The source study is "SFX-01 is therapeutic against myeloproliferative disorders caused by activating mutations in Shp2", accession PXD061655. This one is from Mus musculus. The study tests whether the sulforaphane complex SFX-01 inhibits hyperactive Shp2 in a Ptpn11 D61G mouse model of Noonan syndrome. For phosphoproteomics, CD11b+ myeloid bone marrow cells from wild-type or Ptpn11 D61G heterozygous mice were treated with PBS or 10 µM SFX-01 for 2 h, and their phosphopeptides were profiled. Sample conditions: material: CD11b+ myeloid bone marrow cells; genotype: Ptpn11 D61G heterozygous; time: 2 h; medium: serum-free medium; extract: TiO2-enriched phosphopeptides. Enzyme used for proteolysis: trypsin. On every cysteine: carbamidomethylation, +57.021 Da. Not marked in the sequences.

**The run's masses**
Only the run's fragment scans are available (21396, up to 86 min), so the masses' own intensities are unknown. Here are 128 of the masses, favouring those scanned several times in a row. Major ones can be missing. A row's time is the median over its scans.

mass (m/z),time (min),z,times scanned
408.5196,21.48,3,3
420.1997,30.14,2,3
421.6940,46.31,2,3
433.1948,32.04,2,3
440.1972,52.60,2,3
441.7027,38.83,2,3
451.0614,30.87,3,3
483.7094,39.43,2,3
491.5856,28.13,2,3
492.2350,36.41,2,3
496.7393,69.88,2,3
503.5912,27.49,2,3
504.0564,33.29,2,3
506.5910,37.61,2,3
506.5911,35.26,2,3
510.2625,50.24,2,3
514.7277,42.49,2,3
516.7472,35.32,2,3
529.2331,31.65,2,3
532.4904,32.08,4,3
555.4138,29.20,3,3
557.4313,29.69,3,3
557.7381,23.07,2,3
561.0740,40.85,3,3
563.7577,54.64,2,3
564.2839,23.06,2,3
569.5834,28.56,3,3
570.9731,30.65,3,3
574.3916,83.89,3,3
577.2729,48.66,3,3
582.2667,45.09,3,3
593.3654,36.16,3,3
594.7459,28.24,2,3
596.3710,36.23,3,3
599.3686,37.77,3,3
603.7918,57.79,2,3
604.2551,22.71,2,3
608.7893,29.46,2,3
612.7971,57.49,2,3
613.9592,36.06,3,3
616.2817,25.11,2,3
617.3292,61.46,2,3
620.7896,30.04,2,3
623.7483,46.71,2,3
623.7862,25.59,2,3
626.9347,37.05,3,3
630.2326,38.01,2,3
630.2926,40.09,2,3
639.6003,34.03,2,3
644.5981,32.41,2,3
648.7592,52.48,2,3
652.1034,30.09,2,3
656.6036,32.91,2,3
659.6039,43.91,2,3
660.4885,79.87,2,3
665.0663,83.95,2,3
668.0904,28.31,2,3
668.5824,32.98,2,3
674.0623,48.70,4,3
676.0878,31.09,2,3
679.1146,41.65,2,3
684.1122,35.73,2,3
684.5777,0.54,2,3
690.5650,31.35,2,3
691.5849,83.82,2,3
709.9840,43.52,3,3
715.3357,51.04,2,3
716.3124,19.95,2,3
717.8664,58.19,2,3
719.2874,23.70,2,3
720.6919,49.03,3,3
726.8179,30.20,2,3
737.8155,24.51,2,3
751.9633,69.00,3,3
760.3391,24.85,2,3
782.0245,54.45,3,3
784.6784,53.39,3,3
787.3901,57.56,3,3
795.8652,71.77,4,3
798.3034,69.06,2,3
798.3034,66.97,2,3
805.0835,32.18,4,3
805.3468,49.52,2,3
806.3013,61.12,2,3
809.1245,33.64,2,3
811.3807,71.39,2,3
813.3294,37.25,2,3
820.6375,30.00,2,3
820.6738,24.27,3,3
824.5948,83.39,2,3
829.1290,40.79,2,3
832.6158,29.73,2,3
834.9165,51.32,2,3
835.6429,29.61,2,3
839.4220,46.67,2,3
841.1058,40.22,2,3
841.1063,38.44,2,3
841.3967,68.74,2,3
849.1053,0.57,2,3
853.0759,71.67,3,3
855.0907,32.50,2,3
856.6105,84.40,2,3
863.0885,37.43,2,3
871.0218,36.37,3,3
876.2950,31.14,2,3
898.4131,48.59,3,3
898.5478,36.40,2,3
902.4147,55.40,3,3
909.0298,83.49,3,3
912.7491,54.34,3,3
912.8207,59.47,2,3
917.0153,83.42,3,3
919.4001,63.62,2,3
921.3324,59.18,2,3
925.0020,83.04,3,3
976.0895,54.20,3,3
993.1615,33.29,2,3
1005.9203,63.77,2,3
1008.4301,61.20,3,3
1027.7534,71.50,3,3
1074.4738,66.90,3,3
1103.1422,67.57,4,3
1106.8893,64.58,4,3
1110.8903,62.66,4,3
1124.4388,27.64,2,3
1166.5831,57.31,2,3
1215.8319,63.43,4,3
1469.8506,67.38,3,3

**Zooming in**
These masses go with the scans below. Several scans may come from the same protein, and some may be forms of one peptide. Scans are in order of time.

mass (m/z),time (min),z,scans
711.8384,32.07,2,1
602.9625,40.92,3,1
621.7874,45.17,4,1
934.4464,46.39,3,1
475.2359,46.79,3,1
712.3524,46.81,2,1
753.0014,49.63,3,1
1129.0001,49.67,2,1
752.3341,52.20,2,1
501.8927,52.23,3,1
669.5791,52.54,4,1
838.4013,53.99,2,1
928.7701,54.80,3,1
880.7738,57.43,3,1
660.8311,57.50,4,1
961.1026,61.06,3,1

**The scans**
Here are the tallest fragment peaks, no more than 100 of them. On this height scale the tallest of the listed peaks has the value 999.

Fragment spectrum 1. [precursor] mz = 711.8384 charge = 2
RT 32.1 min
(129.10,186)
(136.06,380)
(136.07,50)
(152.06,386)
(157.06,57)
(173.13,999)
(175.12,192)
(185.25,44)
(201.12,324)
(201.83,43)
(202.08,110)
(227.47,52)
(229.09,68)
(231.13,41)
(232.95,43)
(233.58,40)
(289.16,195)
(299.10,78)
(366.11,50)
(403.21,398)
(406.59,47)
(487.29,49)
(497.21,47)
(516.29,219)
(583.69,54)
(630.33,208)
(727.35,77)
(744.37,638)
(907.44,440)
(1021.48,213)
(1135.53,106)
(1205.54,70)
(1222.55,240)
Assignments:
* 175.12 = y1
* 289.16 = y2
* 403.21 = y3
* 516.29 = y4
* 630.33 = y5
* 744.37 = y6
* 907.44 = y7
* 1021.48 = y8
* 1135.53 = y9
* 1222.55 = y10
* 201.12 = b2
* 727.35 = y6-NH3
* 173.13 = a2
* 202.08 = int SN
* 229.09 = int NN
What it could be: {"SLSNNYNNINNR": "secure"}
Source protein: Ubiquitin carboxyl-terminal hydrolase 15 (Usp15, Q8R5H1)

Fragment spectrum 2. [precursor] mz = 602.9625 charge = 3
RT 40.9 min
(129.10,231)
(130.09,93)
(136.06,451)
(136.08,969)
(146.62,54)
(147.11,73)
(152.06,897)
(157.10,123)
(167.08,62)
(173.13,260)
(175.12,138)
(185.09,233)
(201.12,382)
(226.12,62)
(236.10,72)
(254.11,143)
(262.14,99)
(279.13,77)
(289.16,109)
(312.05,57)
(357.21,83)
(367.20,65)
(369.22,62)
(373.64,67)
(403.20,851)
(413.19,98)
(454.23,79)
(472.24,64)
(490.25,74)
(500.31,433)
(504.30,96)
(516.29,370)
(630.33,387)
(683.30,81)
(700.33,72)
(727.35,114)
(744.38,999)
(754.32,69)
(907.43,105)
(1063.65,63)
Relative to scan 1, the neutral mass is about 384.20 Da heavier. Shared peaks include that scan's y1, y2, y3, y4, y5, y6 and y7.
Assignments:
* 175.12 = y1
* 289.16 = y2
* 403.20 = y3
* 516.29 = y4
* 630.33 = y5
* 744.38 = y6
* 907.43 = y7
* 454.23 = y7²⁺
* 201.12 = b2
* 472.24 = b5
* 727.35 = y6-NH3
* 367.20 = b4-H2O
* 173.13 = a2
* 157.10 = int SP-CO
* 167.08 = int SP-H2O
* 185.09 = int SP
* 136.08 = imm(Y)
What it could be: {"ISPSSLSNNYNNINNR": "secure"}
Source protein: Ubiquitin carboxyl-terminal hydrolase 15 (Usp15, Q8R5H1)

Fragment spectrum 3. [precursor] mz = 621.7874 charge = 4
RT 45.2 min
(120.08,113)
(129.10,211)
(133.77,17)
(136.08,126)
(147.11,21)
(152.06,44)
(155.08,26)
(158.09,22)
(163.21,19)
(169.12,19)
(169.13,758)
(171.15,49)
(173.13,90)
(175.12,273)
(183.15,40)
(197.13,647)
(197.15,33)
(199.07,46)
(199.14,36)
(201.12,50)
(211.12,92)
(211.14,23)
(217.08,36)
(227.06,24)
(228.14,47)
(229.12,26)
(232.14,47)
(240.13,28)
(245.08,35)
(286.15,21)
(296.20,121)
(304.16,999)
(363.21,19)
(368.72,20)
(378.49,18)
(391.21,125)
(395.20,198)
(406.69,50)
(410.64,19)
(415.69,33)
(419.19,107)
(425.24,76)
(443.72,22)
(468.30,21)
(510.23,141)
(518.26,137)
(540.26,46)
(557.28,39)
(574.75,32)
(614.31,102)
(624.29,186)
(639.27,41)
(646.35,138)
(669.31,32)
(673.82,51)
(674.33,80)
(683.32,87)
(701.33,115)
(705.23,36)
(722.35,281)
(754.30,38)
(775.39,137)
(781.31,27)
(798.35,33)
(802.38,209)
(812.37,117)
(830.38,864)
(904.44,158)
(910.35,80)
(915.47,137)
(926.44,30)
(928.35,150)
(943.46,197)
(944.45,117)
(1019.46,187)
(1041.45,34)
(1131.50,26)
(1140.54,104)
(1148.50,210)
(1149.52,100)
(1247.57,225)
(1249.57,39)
Assignments:
* 175.12 = y1
* 304.16 = y2
* 419.19 = y3
* 518.26 = y4
* 646.35 = y5
* 775.39 = y6
* 904.44 = y7
* 1019.46 = y8
* 510.23 = y8²⁺
* 1148.50 = y9
* 574.75 = y9²⁺
* 1247.57 = y10
* 624.29 = y10²⁺
* 673.82 = y11²⁺
* 722.35 = y12²⁺
* 228.14 = b2
* 391.21 = b3
* 928.35 = b8
* 1041.45 = b9
* 158.09 = y1-NH3
* 286.15 = y2-H2O
* 443.72 = y7-H2O²⁺
* 211.12 = b2-NH3
* 557.28 = b5-H3PO4
* 614.31 = b6-H3PO4
* 701.33 = b7-H3PO4
* 781.31 = b7-H2O
* 830.38 = b8-H3PO4
* 910.35 = b8-H2O
* 415.69 = b8-H3PO4²⁺
* 943.46 = b9-H3PO4
* 363.21 = a3
* 169.13 = int PV-CO
* 171.15 = int VV-CO
* 183.15 = int IP-CO
* 197.13 = int PV
* 199.07 = int SE-H2O
* 199.14 = int VV
* 201.12 = int VE-CO
* 211.14 = int IP
* 217.08 = int SE
* 227.06 = int ED-H2O
* 229.12 = int VE
* 245.08 = int ED
* 296.20 = int PVV
* 425.24 = int PVVE
* 540.26 = int PVVED
* 669.31 = int PVVEDE
* 136.08 = imm(Y)
* 674.33 = y11²⁺ M+1
What it could be: {"ARYPS[Phospho]GSEIPVVEDEEKVDER": "probable"}
Source protein: a variant or close relative of Supervillin (Svil, Q8K4L3)

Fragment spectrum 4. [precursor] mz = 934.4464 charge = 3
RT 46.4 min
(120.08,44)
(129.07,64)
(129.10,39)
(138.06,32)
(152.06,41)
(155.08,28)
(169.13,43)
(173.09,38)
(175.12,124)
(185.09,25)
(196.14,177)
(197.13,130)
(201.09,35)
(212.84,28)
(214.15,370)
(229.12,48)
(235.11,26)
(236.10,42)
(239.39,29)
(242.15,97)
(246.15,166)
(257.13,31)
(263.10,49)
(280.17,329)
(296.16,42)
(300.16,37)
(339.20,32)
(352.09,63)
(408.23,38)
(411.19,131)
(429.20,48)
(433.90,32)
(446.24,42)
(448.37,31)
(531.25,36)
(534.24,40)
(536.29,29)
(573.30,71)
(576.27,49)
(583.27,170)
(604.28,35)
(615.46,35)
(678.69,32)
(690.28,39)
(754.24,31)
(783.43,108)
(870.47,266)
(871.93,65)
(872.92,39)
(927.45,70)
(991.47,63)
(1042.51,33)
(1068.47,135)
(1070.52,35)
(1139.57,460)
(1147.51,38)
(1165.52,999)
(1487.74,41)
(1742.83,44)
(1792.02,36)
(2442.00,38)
Assignments:
* 175.12 = y1
* 246.15 = y2
* 573.30 = y5
* 783.43 = y7
* 870.47 = y8
* 1042.51 = y10
* 1139.57 = y11
* 1487.74 = y14
* 1742.83 = y17
* 871.93 = y17²⁺
* 242.15 = b2
* 339.20 = b3
* 690.28 = b6
* 927.45 = y18-NH3²⁺
* 991.47 = y19-NH3²⁺
* 408.23 = b4-H2O
* 214.15 = a2
* 352.09 = int PSS[Phospho]
* 604.28 = int PASPNH
What it could be: {"QIPSS[Phospho]PLQQPASPNHPGDSPLPTEAR": "favoured", "QIPS[Phospho]SPLQQPASPNHPGDSPLPTEAR": "outside chance"}
Positional isomers that this scan does not fully resolve.
Source protein: Supervillin (Svil, Q8K4L3)

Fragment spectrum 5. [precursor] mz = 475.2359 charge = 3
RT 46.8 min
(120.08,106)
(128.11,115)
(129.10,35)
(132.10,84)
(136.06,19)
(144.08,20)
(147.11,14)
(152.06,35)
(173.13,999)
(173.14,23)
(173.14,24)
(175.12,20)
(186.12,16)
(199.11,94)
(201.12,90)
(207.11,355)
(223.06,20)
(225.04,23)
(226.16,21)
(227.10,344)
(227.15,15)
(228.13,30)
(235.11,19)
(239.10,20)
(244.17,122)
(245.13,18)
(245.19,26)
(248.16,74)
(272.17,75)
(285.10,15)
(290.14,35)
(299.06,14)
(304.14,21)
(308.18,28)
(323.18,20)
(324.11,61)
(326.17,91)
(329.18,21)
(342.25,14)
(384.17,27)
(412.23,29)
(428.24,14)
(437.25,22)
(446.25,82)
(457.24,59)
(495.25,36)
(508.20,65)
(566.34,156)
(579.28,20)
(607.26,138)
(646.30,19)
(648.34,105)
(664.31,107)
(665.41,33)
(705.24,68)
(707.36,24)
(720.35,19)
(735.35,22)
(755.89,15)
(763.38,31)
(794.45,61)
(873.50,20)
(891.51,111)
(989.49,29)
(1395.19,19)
Assignments:
* 147.11 = y1
* 244.17 = y2
* 664.31 = y5
* 763.38 = y6
* 989.49 = y8
* 495.25 = y8²⁺
* 201.12 = b2
* 129.10 = y1-H2O
* 226.16 = y2-H2O
* 566.34 = y5-H3PO4
* 646.30 = y5-H2O
* 665.41 = y6-H3PO4
* 794.45 = y7-H3PO4
* 891.51 = y8-H3PO4
* 446.25 = y8-H3PO4²⁺
* 173.13 = a2
* 199.11 = int PE-CO
* 207.11 = int SF-CO
* 227.10 = int PE
* 235.11 = int SF
* 245.13 = int FP
* 324.11 = int RS[Phospho]
* 326.17 = int PEV
* 120.08 = imm(F)
What it could be: {"SISFPEVPRS[Phospho]PK": "secure"}
Source protein: Supervillin (Svil, Q8K4L3)

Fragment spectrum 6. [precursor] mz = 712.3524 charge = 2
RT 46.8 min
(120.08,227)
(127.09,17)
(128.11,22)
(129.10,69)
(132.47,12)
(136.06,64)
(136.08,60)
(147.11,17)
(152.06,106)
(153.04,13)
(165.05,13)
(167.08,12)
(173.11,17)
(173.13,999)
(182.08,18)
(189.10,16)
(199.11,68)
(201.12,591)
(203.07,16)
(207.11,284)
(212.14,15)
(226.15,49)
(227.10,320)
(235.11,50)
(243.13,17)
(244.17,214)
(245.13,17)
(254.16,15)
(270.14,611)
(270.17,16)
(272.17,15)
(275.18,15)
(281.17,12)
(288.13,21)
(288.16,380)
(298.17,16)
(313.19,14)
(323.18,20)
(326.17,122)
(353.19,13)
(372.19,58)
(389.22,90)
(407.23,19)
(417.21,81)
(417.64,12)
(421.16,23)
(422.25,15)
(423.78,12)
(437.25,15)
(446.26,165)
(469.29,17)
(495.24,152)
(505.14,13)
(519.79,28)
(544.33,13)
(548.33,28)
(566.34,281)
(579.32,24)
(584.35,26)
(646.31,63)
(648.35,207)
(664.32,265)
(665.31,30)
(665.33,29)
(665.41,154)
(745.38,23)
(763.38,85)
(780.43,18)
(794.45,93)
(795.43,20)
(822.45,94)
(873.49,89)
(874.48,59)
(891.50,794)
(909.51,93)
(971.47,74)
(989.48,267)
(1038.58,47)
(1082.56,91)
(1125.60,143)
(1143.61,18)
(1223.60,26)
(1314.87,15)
Same neutral mass as scan 5, at another charge and at about the same time. Shared peaks include that scan's b2, y1, y2, y5, y6, y8 and y8²⁺.
Assignments:
* 147.11 = y1
* 244.17 = y2
* 664.32 = y5
* 763.38 = y6
* 989.48 = y8
* 495.24 = y8²⁺
* 201.12 = b2
* 288.16 = b3
* 129.10 = y1-H2O
* 226.15 = y2-H2O
* 313.19 = y3-H3PO4
* 469.29 = y4-H3PO4
* 566.34 = y5-H3PO4
* 646.31 = y5-H2O
* 665.41 = y6-H3PO4
* 745.38 = y6-H2O
* 794.45 = y7-H3PO4
* 891.50 = y8-H3PO4
* 971.47 = y8-H2O
* 446.26 = y8-H3PO4²⁺
* 1038.58 = y9-H3PO4
* 519.79 = y9-H3PO4²⁺
* 1125.60 = y10-H3PO4
* 270.14 = b3-H2O
* 417.21 = b4-H2O
* 1082.56 = b10-H3PO4
* 173.13 = a2
* 199.11 = int PE-CO
* 207.11 = int SF-CO
* 227.10 = int PE
* 235.11 = int SF
* 245.13 = int FP
* 254.16 = int PR
* 326.17 = int PEV
* 421.16 = int PRS[Phospho]
* 579.32 = int PEVPR
* 120.08 = imm(F)
What it could be: {"SISFPEVPRS[Phospho]PK": "secure"}
Source protein: Supervillin (Svil, Q8K4L3)

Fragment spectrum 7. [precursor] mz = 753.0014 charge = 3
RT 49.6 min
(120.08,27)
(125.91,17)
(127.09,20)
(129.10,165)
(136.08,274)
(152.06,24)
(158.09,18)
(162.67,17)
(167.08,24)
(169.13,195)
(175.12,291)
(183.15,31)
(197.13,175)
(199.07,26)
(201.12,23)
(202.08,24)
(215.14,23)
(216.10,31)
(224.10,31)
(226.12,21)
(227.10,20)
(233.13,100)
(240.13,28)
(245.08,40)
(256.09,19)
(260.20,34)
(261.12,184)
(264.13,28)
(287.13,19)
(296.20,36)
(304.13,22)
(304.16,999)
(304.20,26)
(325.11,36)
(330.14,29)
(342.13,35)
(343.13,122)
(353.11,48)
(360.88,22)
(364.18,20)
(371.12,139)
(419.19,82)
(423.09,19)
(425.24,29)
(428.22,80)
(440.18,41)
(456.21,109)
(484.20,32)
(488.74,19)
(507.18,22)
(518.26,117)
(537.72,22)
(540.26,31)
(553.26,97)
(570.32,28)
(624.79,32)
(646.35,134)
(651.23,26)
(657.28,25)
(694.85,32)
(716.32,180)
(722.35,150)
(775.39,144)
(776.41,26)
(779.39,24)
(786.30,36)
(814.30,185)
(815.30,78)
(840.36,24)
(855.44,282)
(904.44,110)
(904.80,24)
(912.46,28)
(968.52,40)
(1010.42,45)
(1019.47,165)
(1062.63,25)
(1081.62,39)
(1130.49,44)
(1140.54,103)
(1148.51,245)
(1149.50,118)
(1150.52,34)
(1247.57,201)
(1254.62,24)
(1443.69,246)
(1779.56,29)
Compared with scan 3, this peptide measures about 227.14 Da lighter. Recurring here: scan 3's y4, y5, y6, y7, y8, y9, y10 and y12²⁺. Shifted by that mass: scan 3's b9 to 814.30 (b7 here).
Assignments:
* 175.12 = y1
* 304.16 = y2
* 419.19 = y3
* 518.26 = y4
* 646.35 = y5
* 775.39 = y6
* 904.44 = y7
* 1019.47 = y8
* 1148.51 = y9
* 1247.57 = y10
* 1443.69 = y12
* 722.35 = y12²⁺
* 261.12 = b2
* 814.30 = b7
* 1010.42 = b9
* 158.09 = y1-NH3
* 287.13 = y2-NH3
* 1130.49 = y9-H2O
* 330.14 = b3-H3PO4
* 716.32 = b7-H3PO4
* 233.13 = a2
* 786.30 = a7
* 169.13 = int PV-CO
* 197.13 = int PV
* 245.08 = int ED
* 296.20 = int PVV
* 425.24 = int PVVE
* 651.23 = int PS[Phospho]GSEI
* 136.08 = imm(Y)
What it could be: {"YPS[Phospho]GSEIPVVEDEEKVDER": "uncertain", "YPSGS[Phospho]EIPVVEDEEKVDER": "uncertain"}
Positional isomers that this scan does not fully resolve.
Source protein: Supervillin (Svil, Q8K4L3)

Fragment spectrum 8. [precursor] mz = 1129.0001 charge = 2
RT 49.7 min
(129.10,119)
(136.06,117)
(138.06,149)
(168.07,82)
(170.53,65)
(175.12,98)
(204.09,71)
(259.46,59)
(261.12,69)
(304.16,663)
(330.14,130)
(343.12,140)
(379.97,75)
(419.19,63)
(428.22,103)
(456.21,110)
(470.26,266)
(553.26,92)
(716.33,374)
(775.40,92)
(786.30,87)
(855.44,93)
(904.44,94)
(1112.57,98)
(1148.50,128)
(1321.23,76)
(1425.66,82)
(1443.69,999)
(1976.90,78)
Compared with scan 3, this peptide measures about 227.13 Da lighter. The peaks in common include that scan's y1, y2, y3, y6, y7 and y9.
Assignments:
* 175.12 = y1
* 304.16 = y2
* 419.19 = y3
* 775.40 = y6
* 904.44 = y7
* 1148.50 = y9
* 1443.69 = y12
* 261.12 = b2
* 1425.66 = y12-H2O
* 330.14 = b3-H3PO4
* 716.33 = b7-H3PO4
What it could be: {"YPS[Phospho]GSEIPVVEDEEKVDER": "favoured", "YPSGS[Phospho]EIPVVEDEEKVDER": "outside chance"}
Positional isomers that this scan does not fully resolve.
Source protein: Supervillin (Svil, Q8K4L3)

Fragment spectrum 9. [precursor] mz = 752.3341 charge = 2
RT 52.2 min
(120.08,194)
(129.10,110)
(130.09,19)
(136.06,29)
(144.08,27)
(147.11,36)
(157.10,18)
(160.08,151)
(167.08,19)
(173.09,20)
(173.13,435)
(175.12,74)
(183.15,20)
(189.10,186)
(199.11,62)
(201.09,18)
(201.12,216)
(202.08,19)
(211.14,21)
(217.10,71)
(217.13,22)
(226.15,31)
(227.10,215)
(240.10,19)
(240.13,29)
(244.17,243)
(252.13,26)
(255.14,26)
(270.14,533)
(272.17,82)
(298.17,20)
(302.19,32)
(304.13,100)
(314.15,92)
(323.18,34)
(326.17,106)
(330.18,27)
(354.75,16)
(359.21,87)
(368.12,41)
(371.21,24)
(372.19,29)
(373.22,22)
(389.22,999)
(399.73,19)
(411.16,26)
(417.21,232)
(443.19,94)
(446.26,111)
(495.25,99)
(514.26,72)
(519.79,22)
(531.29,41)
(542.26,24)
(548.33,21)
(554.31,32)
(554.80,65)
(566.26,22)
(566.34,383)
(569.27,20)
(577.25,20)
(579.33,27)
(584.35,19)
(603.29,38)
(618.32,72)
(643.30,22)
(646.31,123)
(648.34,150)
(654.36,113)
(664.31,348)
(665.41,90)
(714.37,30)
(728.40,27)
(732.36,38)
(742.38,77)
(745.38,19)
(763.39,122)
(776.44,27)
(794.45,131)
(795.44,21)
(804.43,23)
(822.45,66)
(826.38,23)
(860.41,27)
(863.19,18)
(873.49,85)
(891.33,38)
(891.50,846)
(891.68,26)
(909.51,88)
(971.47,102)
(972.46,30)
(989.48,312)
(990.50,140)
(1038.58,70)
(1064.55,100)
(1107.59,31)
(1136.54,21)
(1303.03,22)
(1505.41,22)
Against scan 6, the neutral mass is about 79.96 Da heavier. Shared peaks include that scan's b2, y1, y2, y5, y6, y8 and y8²⁺. Moved by the same mass: that scan's b3 to 368.12.
Assignments:
* 147.11 = y1
* 244.17 = y2
* 411.16 = y3
* 664.31 = y5
* 763.39 = y6
* 989.48 = y8
* 495.25 = y8²⁺
* 1136.54 = y9
* 201.12 = b2
* 368.12 = b3
* 129.10 = y1-H2O
* 130.09 = y1-NH3
* 226.15 = y2-H2O
* 566.34 = y5-H3PO4
* 646.31 = y5-H2O
* 665.41 = y6-H3PO4
* 794.45 = y7-H3PO4
* 891.50 = y8-H3PO4
* 971.47 = y8-H2O
* 972.46 = y8-NH3
* 446.26 = y8-H3PO4²⁺
* 1038.58 = y9-H3PO4
* 519.79 = y9-H3PO4²⁺
* 603.29 = y10-H3PO4²⁺
* 270.14 = b3-H3PO4
* 417.21 = b4-H3PO4
* 514.26 = b5-H3PO4
* 643.30 = b6-H3PO4
* 742.38 = b7-H3PO4
* 173.13 = a2
* 199.11 = int PE-CO
* 227.10 = int PE
* 326.17 = int PEV
* 120.08 = imm(F)
What it could be: {"SIS[Phospho]FPEVPRS[Phospho]PK": "secure"}
Source protein: Supervillin (Svil, Q8K4L3)

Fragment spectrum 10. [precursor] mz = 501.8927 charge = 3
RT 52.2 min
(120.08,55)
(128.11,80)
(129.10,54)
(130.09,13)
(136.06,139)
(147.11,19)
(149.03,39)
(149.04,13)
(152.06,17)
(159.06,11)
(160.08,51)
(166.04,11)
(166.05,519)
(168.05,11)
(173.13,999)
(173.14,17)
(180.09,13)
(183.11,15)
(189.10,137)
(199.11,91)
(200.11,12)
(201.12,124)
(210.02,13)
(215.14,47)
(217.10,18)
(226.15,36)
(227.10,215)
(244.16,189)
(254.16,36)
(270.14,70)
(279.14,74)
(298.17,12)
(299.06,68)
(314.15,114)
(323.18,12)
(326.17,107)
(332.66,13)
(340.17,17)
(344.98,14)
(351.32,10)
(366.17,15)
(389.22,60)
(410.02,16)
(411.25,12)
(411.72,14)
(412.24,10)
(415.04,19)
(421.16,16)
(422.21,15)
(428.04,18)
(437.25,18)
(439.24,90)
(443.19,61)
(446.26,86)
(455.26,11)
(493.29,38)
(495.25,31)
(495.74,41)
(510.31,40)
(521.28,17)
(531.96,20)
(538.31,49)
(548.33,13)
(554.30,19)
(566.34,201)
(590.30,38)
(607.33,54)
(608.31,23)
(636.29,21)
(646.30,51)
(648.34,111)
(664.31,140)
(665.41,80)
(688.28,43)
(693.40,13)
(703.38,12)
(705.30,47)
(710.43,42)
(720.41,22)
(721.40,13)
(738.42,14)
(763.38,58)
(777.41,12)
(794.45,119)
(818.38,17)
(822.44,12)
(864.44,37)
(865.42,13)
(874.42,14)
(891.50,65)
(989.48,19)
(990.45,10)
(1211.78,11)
The same neutral mass as scan 9, at another charge and at about the same time. Shared peaks include scan 9's b2, y1, y2, y5, y6, y8 and y8²⁺.
Assignments:
* 147.11 = y1
* 244.16 = y2
* 664.31 = y5
* 332.66 = y5²⁺
* 763.38 = y6
* 989.48 = y8
* 495.25 = y8²⁺
* 201.12 = b2
* 129.10 = y1-H2O
* 130.09 = y1-NH3
* 226.15 = y2-H2O
* 566.34 = y5-H3PO4
* 646.30 = y5-H2O
* 665.41 = y6-H3PO4
* 794.45 = y7-H3PO4
* 874.42 = y7-H2O
* 891.50 = y8-H3PO4
* 446.26 = y8-H3PO4²⁺
* 183.11 = b2-H2O
* 270.14 = b3-H3PO4
* 173.13 = a2
* 199.11 = int PE-CO
* 227.10 = int PE
* 254.16 = int PR
* 326.17 = int PEV
* 421.16 = int PRS[Phospho]
* 120.08 = imm(F)
What it could be: {"SIS[Phospho]FPEVPRS[Phospho]PK": "probable", "S[Phospho]ISFPEVPRS[Phospho]PK": "outside chance"}
Positional isomers that this scan does not fully resolve.
Source protein: Supervillin (Svil, Q8K4L3)

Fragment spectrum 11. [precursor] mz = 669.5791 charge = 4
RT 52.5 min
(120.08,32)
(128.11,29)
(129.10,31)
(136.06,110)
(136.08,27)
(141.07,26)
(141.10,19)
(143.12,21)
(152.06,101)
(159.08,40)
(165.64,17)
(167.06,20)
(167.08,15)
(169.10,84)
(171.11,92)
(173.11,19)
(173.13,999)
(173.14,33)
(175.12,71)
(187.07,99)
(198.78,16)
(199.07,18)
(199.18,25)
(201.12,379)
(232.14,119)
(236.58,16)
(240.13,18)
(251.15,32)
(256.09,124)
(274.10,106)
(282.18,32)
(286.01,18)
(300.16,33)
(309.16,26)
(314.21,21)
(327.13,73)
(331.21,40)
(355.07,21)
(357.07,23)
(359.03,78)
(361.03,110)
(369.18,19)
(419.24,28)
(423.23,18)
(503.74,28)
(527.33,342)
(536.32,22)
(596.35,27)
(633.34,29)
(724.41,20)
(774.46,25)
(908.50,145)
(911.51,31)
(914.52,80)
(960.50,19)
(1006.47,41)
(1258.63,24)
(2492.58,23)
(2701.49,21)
Assignments:
* 175.12 = y1
* 232.14 = y2
* 331.21 = y3
* 527.33 = y5
* 1006.47 = y9
* 503.74 = y9²⁺
* 201.12 = b2
* 314.21 = b3
* 596.35 = y6-H3PO4
* 724.41 = y7-H3PO4
* 908.50 = y9-H3PO4
* 960.50 = y18-H3PO4²⁺
* 173.13 = a2
* 141.07 = int SA-H2O
* 141.10 = int AP-CO
* 143.12 = int LG-CO
* 159.08 = int SA
* 169.10 = int AP
* 171.11 = int LG
* 187.07 = int GE
* 240.13 = int APA
* 251.15 = int LH
* 256.09 = int GES-H2O
* 274.10 = int GES
* 300.16 = int LGE
* 419.24 = int PALH
What it could be: {"SLLGESAPALHLNKGT[Phospho]PSQS[Phospho]PVVGR": "uncertain", "SLLGES[Phospho]APALHLNKGTPSQS[Phospho]PVVGR": "outside chance"}
Positional isomers that this scan does not fully resolve.
Source protein: Arf-GAP domain and FG repeat-containing protein 1 (Agfg1, Q8K2K6)

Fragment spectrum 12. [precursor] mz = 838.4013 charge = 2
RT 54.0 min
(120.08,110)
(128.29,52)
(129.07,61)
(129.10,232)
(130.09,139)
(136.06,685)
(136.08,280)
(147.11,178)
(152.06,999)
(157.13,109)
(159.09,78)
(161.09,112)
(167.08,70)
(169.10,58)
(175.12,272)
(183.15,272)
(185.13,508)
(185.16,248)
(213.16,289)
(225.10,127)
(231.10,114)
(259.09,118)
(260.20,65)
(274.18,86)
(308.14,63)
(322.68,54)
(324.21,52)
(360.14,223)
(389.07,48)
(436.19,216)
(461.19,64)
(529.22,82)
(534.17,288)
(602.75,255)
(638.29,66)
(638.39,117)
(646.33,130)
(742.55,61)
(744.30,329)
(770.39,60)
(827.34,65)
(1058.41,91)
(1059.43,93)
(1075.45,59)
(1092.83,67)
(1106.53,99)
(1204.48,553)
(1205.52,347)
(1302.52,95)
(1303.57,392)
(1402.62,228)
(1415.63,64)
Assignments:
* 161.09 = y2
* 274.18 = y3
* 225.10 = b2
* 534.17 = b4
* 744.30 = b6
* 1075.45 = b9
* 1204.48 = b10
* 602.75 = b10²⁺
* 1303.57 = b11
* 1402.62 = b12
* 308.14 = b3-H3PO4
* 436.19 = b4-H3PO4
* 646.33 = b6-H3PO4
* 827.34 = b7-H2O
* 1058.41 = b9-NH3
* 529.22 = b9-H2O²⁺
* 360.14 = int TEE
* 461.19 = int TTEE
What it could be: {"SHT[Phospho]QPITTEEVVIAA": "probable"}
Source protein: Supervillin (Svil, Q8K4L3)

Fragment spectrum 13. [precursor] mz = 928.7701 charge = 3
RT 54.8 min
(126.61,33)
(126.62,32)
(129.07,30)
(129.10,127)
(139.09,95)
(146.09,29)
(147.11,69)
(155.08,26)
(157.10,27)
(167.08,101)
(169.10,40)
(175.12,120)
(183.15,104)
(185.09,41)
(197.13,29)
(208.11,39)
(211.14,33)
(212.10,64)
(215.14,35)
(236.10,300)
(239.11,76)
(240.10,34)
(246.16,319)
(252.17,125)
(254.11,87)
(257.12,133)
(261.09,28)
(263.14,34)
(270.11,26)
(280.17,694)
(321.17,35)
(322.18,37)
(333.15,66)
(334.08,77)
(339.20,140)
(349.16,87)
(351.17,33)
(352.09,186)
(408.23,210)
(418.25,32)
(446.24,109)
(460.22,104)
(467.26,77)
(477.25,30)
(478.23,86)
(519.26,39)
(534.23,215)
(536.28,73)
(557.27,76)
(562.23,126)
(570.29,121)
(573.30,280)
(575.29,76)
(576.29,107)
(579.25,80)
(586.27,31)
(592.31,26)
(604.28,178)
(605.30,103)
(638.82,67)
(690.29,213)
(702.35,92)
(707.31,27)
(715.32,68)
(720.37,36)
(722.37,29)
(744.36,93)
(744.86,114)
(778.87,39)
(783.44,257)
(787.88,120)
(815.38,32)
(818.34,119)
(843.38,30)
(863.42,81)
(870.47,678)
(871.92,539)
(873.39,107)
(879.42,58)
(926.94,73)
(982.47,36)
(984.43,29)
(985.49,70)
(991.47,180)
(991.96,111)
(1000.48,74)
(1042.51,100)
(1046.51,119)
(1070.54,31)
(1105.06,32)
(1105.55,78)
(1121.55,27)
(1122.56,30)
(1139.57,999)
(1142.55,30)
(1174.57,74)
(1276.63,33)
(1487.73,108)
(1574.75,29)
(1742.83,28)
Assignments:
* 175.12 = y1
* 246.16 = y2
* 573.30 = y5
* 783.44 = y7
* 870.47 = y8
* 985.49 = y9
* 1042.51 = y10
* 1139.57 = y11
* 570.29 = y11²⁺
* 1276.63 = y12
* 638.82 = y12²⁺
* 1487.73 = y14
* 744.36 = y14²⁺
* 1574.75 = y15
* 787.88 = y15²⁺
* 1742.83 = y17
* 871.92 = y17²⁺
* 1105.06 = y21²⁺
* 322.18 = b3
* 1121.55 = y11-H2O
* 1122.56 = y11-NH3
* 778.87 = y15-H2O²⁺
* 863.42 = y17-NH3²⁺
* 926.94 = y18-H2O²⁺
* 991.47 = y19-NH3²⁺
* 478.23 = b5-H3PO4
* 575.29 = b6-H3PO4
* 197.13 = a2
* 155.08 = int PG
* 157.10 = int PS-CO
* 167.08 = int PS-H2O
* 169.10 = int PA
* 183.15 = int IP-CO
* 185.09 = int PS
* 211.14 = int IP
* 212.10 = int PN
* 257.12 = int QQ
* 270.11 = int PGD
* 334.08 = int PSS[Phospho]-H2O
* 339.20 = int PLQ
* 349.16 = int PNH
* 352.09 = int PSS[Phospho]
* 467.26 = int PLQQ
* 562.23 = int PSS[Phospho]PL
* 604.28 = int PASPNH
* 690.29 = int PSS[Phospho]PLQ
* 744.86 = y14²⁺ M+1
What it could be: {"[Gln->pyro-Glu]-QIPSS[Phospho]PLQQPASPNHPGDSPLPTEAR": "favoured", "[Gln->pyro-Glu]-QIPS[Phospho]SPLQQPASPNHPGDSPLPTEAR": "outside chance"}
Positional isomers that this scan does not fully resolve.
Source protein: Supervillin (Svil, Q8K4L3)

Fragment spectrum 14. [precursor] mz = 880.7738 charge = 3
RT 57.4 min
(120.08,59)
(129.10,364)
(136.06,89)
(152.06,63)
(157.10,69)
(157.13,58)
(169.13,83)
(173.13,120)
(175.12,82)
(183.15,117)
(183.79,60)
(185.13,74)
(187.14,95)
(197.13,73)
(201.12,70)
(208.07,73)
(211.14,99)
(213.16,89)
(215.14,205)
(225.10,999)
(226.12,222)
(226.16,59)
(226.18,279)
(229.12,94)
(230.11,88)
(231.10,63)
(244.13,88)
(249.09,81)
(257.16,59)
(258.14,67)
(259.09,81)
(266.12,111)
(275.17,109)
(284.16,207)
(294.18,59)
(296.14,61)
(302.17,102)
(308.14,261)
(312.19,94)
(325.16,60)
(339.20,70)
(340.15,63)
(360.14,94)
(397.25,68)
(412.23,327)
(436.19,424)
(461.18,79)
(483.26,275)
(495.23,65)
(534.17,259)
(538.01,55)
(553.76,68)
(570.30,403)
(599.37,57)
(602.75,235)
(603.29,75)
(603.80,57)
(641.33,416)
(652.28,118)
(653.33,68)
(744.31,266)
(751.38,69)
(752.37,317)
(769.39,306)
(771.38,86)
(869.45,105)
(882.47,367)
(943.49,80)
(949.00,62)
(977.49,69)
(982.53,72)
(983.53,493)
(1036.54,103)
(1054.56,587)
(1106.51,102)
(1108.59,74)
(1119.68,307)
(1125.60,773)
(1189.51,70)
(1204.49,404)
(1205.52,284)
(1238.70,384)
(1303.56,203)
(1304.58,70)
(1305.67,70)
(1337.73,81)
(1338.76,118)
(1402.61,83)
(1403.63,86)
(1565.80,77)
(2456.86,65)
Compared with scan 12, this peptide measures about 964.51 Da heavier. The peaks in common include scan 12's b2, b4, b6, b10, b10²⁺, b11 and b12. Moved by the same mass: that scan's y2 to 1125.60 (y11 here), y3 to 1238.70 (y12 here).
Assignments:
* 275.17 = y2
* 412.23 = y3
* 483.26 = y4
* 570.30 = y5
* 641.33 = y6
* 769.39 = y7
* 882.47 = y8
* 983.53 = y9
* 1054.56 = y10
* 1125.60 = y11
* 1238.70 = y12
* 1337.73 = y13
* 949.00 = y18²⁺
* 225.10 = b2
* 534.17 = b4
* 744.31 = b6
* 1204.49 = b10
* 602.75 = b10²⁺
* 1303.56 = b11
* 652.28 = b11²⁺
* 1402.61 = b12
* 129.10 = y1-H2O
* 257.16 = y2-H2O
* 258.14 = y2-NH3
* 751.38 = y7-H2O
* 752.37 = y7-NH3
* 1036.54 = y10-H2O
* 1108.59 = y11-NH3
* 308.14 = b3-H3PO4
* 436.19 = b4-H3PO4
* 1106.51 = b10-H3PO4
* 553.76 = b10-H3PO4²⁺
* 603.29 = b11-H3PO4²⁺
* 157.13 = int IA-CO
* 183.15 = int PI-CO
* 185.13 = int IA
* 187.14 = int IT-CO
* 197.13 = int IT-H2O
* 201.12 = int EV-CO
* 211.14 = int PI
* 213.16 = int VI
* 215.14 = int IT
* 226.12 = int QP
* 229.12 = int EV
* 230.11 = int ASA
* 231.10 = int TE
* 244.13 = int AAT
* 259.09 = int EE
* 266.12 = int HQ
* 294.18 = int PIT-H2O
* 296.14 = int SAH
* 312.19 = int PIT
* 339.20 = int QPI
* 360.14 = int TEE
* 461.18 = int TTEE
What it could be: {"SHT[Phospho]QPITTEEVVIAATLQASAHQK": "secure"}
Source protein: a variant or close relative of Supervillin (Svil, Q8K4L3)

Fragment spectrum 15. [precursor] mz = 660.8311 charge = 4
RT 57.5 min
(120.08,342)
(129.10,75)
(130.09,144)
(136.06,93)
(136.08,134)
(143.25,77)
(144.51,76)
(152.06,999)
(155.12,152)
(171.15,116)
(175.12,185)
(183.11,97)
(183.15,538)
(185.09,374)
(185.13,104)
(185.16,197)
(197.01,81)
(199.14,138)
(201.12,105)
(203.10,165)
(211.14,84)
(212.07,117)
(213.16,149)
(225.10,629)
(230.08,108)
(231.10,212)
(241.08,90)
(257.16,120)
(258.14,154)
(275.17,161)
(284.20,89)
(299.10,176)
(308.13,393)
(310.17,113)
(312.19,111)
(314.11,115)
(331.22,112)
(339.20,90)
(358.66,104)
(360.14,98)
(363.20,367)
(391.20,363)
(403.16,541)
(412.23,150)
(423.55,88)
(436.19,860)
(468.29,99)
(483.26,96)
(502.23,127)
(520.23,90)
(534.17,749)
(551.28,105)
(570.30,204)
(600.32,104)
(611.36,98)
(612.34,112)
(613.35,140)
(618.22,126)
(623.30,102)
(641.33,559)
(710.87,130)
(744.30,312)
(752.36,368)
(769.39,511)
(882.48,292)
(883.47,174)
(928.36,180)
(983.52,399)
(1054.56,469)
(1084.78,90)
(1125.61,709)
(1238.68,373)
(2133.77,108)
The same neutral mass as scan 14, in a different charge state and at about the same time. The peaks in common include that scan's y5, y6, y7, y8, y9, y10, y11 and y12.
Assignments:
* 275.17 = y2
* 412.23 = y3
* 483.26 = y4
* 570.30 = y5
* 641.33 = y6
* 769.39 = y7
* 882.48 = y8
* 983.52 = y9
* 1054.56 = y10
* 1125.61 = y11
* 1238.68 = y12
* 225.10 = b2
* 534.17 = b4
* 744.30 = b6
* 129.10 = y1-H2O
* 130.09 = y1-NH3
* 257.16 = y2-H2O
* 258.14 = y2-NH3
* 752.36 = y7-NH3
* 308.13 = b3-H3PO4
* 436.19 = b4-H3PO4
* 171.15 = int VV-CO
* 183.15 = int PI-CO
* 185.09 = int TT-H2O
* 185.13 = int IA
* 185.16 = int VI-CO
* 199.14 = int VV
* 203.10 = int TT
* 211.14 = int PI
* 213.16 = int VI
* 231.10 = int TE
* 284.20 = int VIA
* 312.19 = int PIT
* 339.20 = int QPI
* 360.14 = int TEE
What it could be: {"SHT[Phospho]QPITTEEVVIAATLQASAHQK": "secure"}
Source protein: a variant or close relative of Supervillin (Svil, Q8K4L3)

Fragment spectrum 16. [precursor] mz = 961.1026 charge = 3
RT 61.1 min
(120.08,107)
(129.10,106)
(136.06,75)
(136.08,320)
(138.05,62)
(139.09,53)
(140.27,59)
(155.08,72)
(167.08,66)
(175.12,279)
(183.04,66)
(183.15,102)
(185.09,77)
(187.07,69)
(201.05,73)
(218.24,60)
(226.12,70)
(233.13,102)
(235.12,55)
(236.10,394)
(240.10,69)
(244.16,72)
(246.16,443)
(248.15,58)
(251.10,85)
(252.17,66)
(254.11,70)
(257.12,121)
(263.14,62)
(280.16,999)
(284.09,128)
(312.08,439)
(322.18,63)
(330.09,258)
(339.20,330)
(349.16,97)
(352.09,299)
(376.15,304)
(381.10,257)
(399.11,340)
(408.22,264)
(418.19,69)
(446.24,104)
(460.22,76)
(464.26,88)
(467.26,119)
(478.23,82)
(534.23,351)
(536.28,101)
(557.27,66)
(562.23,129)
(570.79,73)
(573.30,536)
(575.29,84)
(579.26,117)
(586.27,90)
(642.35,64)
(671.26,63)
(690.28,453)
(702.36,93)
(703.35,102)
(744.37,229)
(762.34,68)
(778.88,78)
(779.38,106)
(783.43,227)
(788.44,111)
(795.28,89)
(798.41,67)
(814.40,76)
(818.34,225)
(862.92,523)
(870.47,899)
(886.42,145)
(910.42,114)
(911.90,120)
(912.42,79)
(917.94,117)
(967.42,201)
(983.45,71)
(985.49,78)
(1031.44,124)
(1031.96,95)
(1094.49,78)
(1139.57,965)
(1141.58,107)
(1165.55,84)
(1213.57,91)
Assignments:
* 175.12 = y1
* 246.16 = y2
* 573.30 = y5
* 783.43 = y7
* 870.47 = y8
* 985.49 = y9
* 1139.57 = y11
* 744.37 = y14²⁺
* 911.90 = y17²⁺
* 339.20 = b3
* 690.28 = b6
* 778.88 = y15-H3PO4²⁺
* 814.40 = y16-H3PO4²⁺
* 862.92 = y17-H3PO4²⁺
* 967.42 = y18-NH3²⁺
* 1031.44 = y19-NH3²⁺
* 322.18 = b3-NH3
* 408.22 = b4-H2O
* 349.16 = int PNH
* 352.09 = int PSS[Phospho]
* 467.26 = int PLQQ
* 562.23 = int PSS[Phospho]PL
* 779.38 = y15-H3PO4²⁺ M+1
What it could be: {"QIPSS[Phospho]PLQQPAS[Phospho]PNHPGDSPLPTEAR": "uncertain", "QIPS[Phospho]SPLQQPAS[Phospho]PNHPGDSPLPTEAR": "uncertain"}
Positional isomers that this scan does not fully resolve.
Source protein: Supervillin (Svil, Q8K4L3)

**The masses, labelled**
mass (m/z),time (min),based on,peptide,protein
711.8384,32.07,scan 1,SLSNNYNNINNR,Usp15
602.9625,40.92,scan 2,ISPSSLSNNYNNINNR,Usp15
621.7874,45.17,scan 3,ARYPS[Phospho]GSEIPVVEDEEKVDER,a variant or close relative of Svil
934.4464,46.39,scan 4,QIPSS[Phospho]PLQQPASPNHPGDSPLPTEAR (site uncertain),Svil
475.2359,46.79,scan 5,SISFPEVPRS[Phospho]PK,Svil
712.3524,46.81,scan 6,SISFPEVPRS[Phospho]PK,Svil
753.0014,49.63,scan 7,YPS[Phospho]GSEIPVVEDEEKVDER (site uncertain),Svil
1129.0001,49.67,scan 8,YPS[Phospho]GSEIPVVEDEEKVDER (site uncertain),Svil
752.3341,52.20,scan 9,SIS[Phospho]FPEVPRS[Phospho]PK,Svil
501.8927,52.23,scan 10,SIS[Phospho]FPEVPRS[Phospho]PK (site uncertain),Svil
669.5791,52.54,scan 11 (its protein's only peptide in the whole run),SLLGESAPALHLNKGT[Phospho]PSQS[Phospho]PVVGR (site uncertain),Agfg1 (rests on one peptide)
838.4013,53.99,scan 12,SHT[Phospho]QPITTEEVVIAA,Svil
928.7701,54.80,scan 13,[Gln->pyro-Glu]-QIPSS[Phospho]PLQQPASPNHPGDSPLPTEAR (site uncertain),Svil
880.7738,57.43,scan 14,SHT[Phospho]QPITTEEVVIAATLQASAHQK,a variant or close relative of Svil
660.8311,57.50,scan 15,SHT[Phospho]QPITTEEVVIAATLQASAHQK,a variant or close relative of Svil
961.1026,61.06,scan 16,QIPSS[Phospho]PLQQPAS[Phospho]PNHPGDSPLPTEAR (site uncertain),Svil

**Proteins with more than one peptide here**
- Scans 1 and 2: 2 peptides of Ubiquitin carboxyl-terminal hydrolase 15 (Usp15, Q8R5H1). These scans cover residues 241-256 of its 981 residues.
- Scans 3, 4, 5, 6, 7, 8, 9, 10, 12, 13, 14, 15 and 16: 6 peptides of Supervillin (Svil, Q8K4L3) or of its close relatives.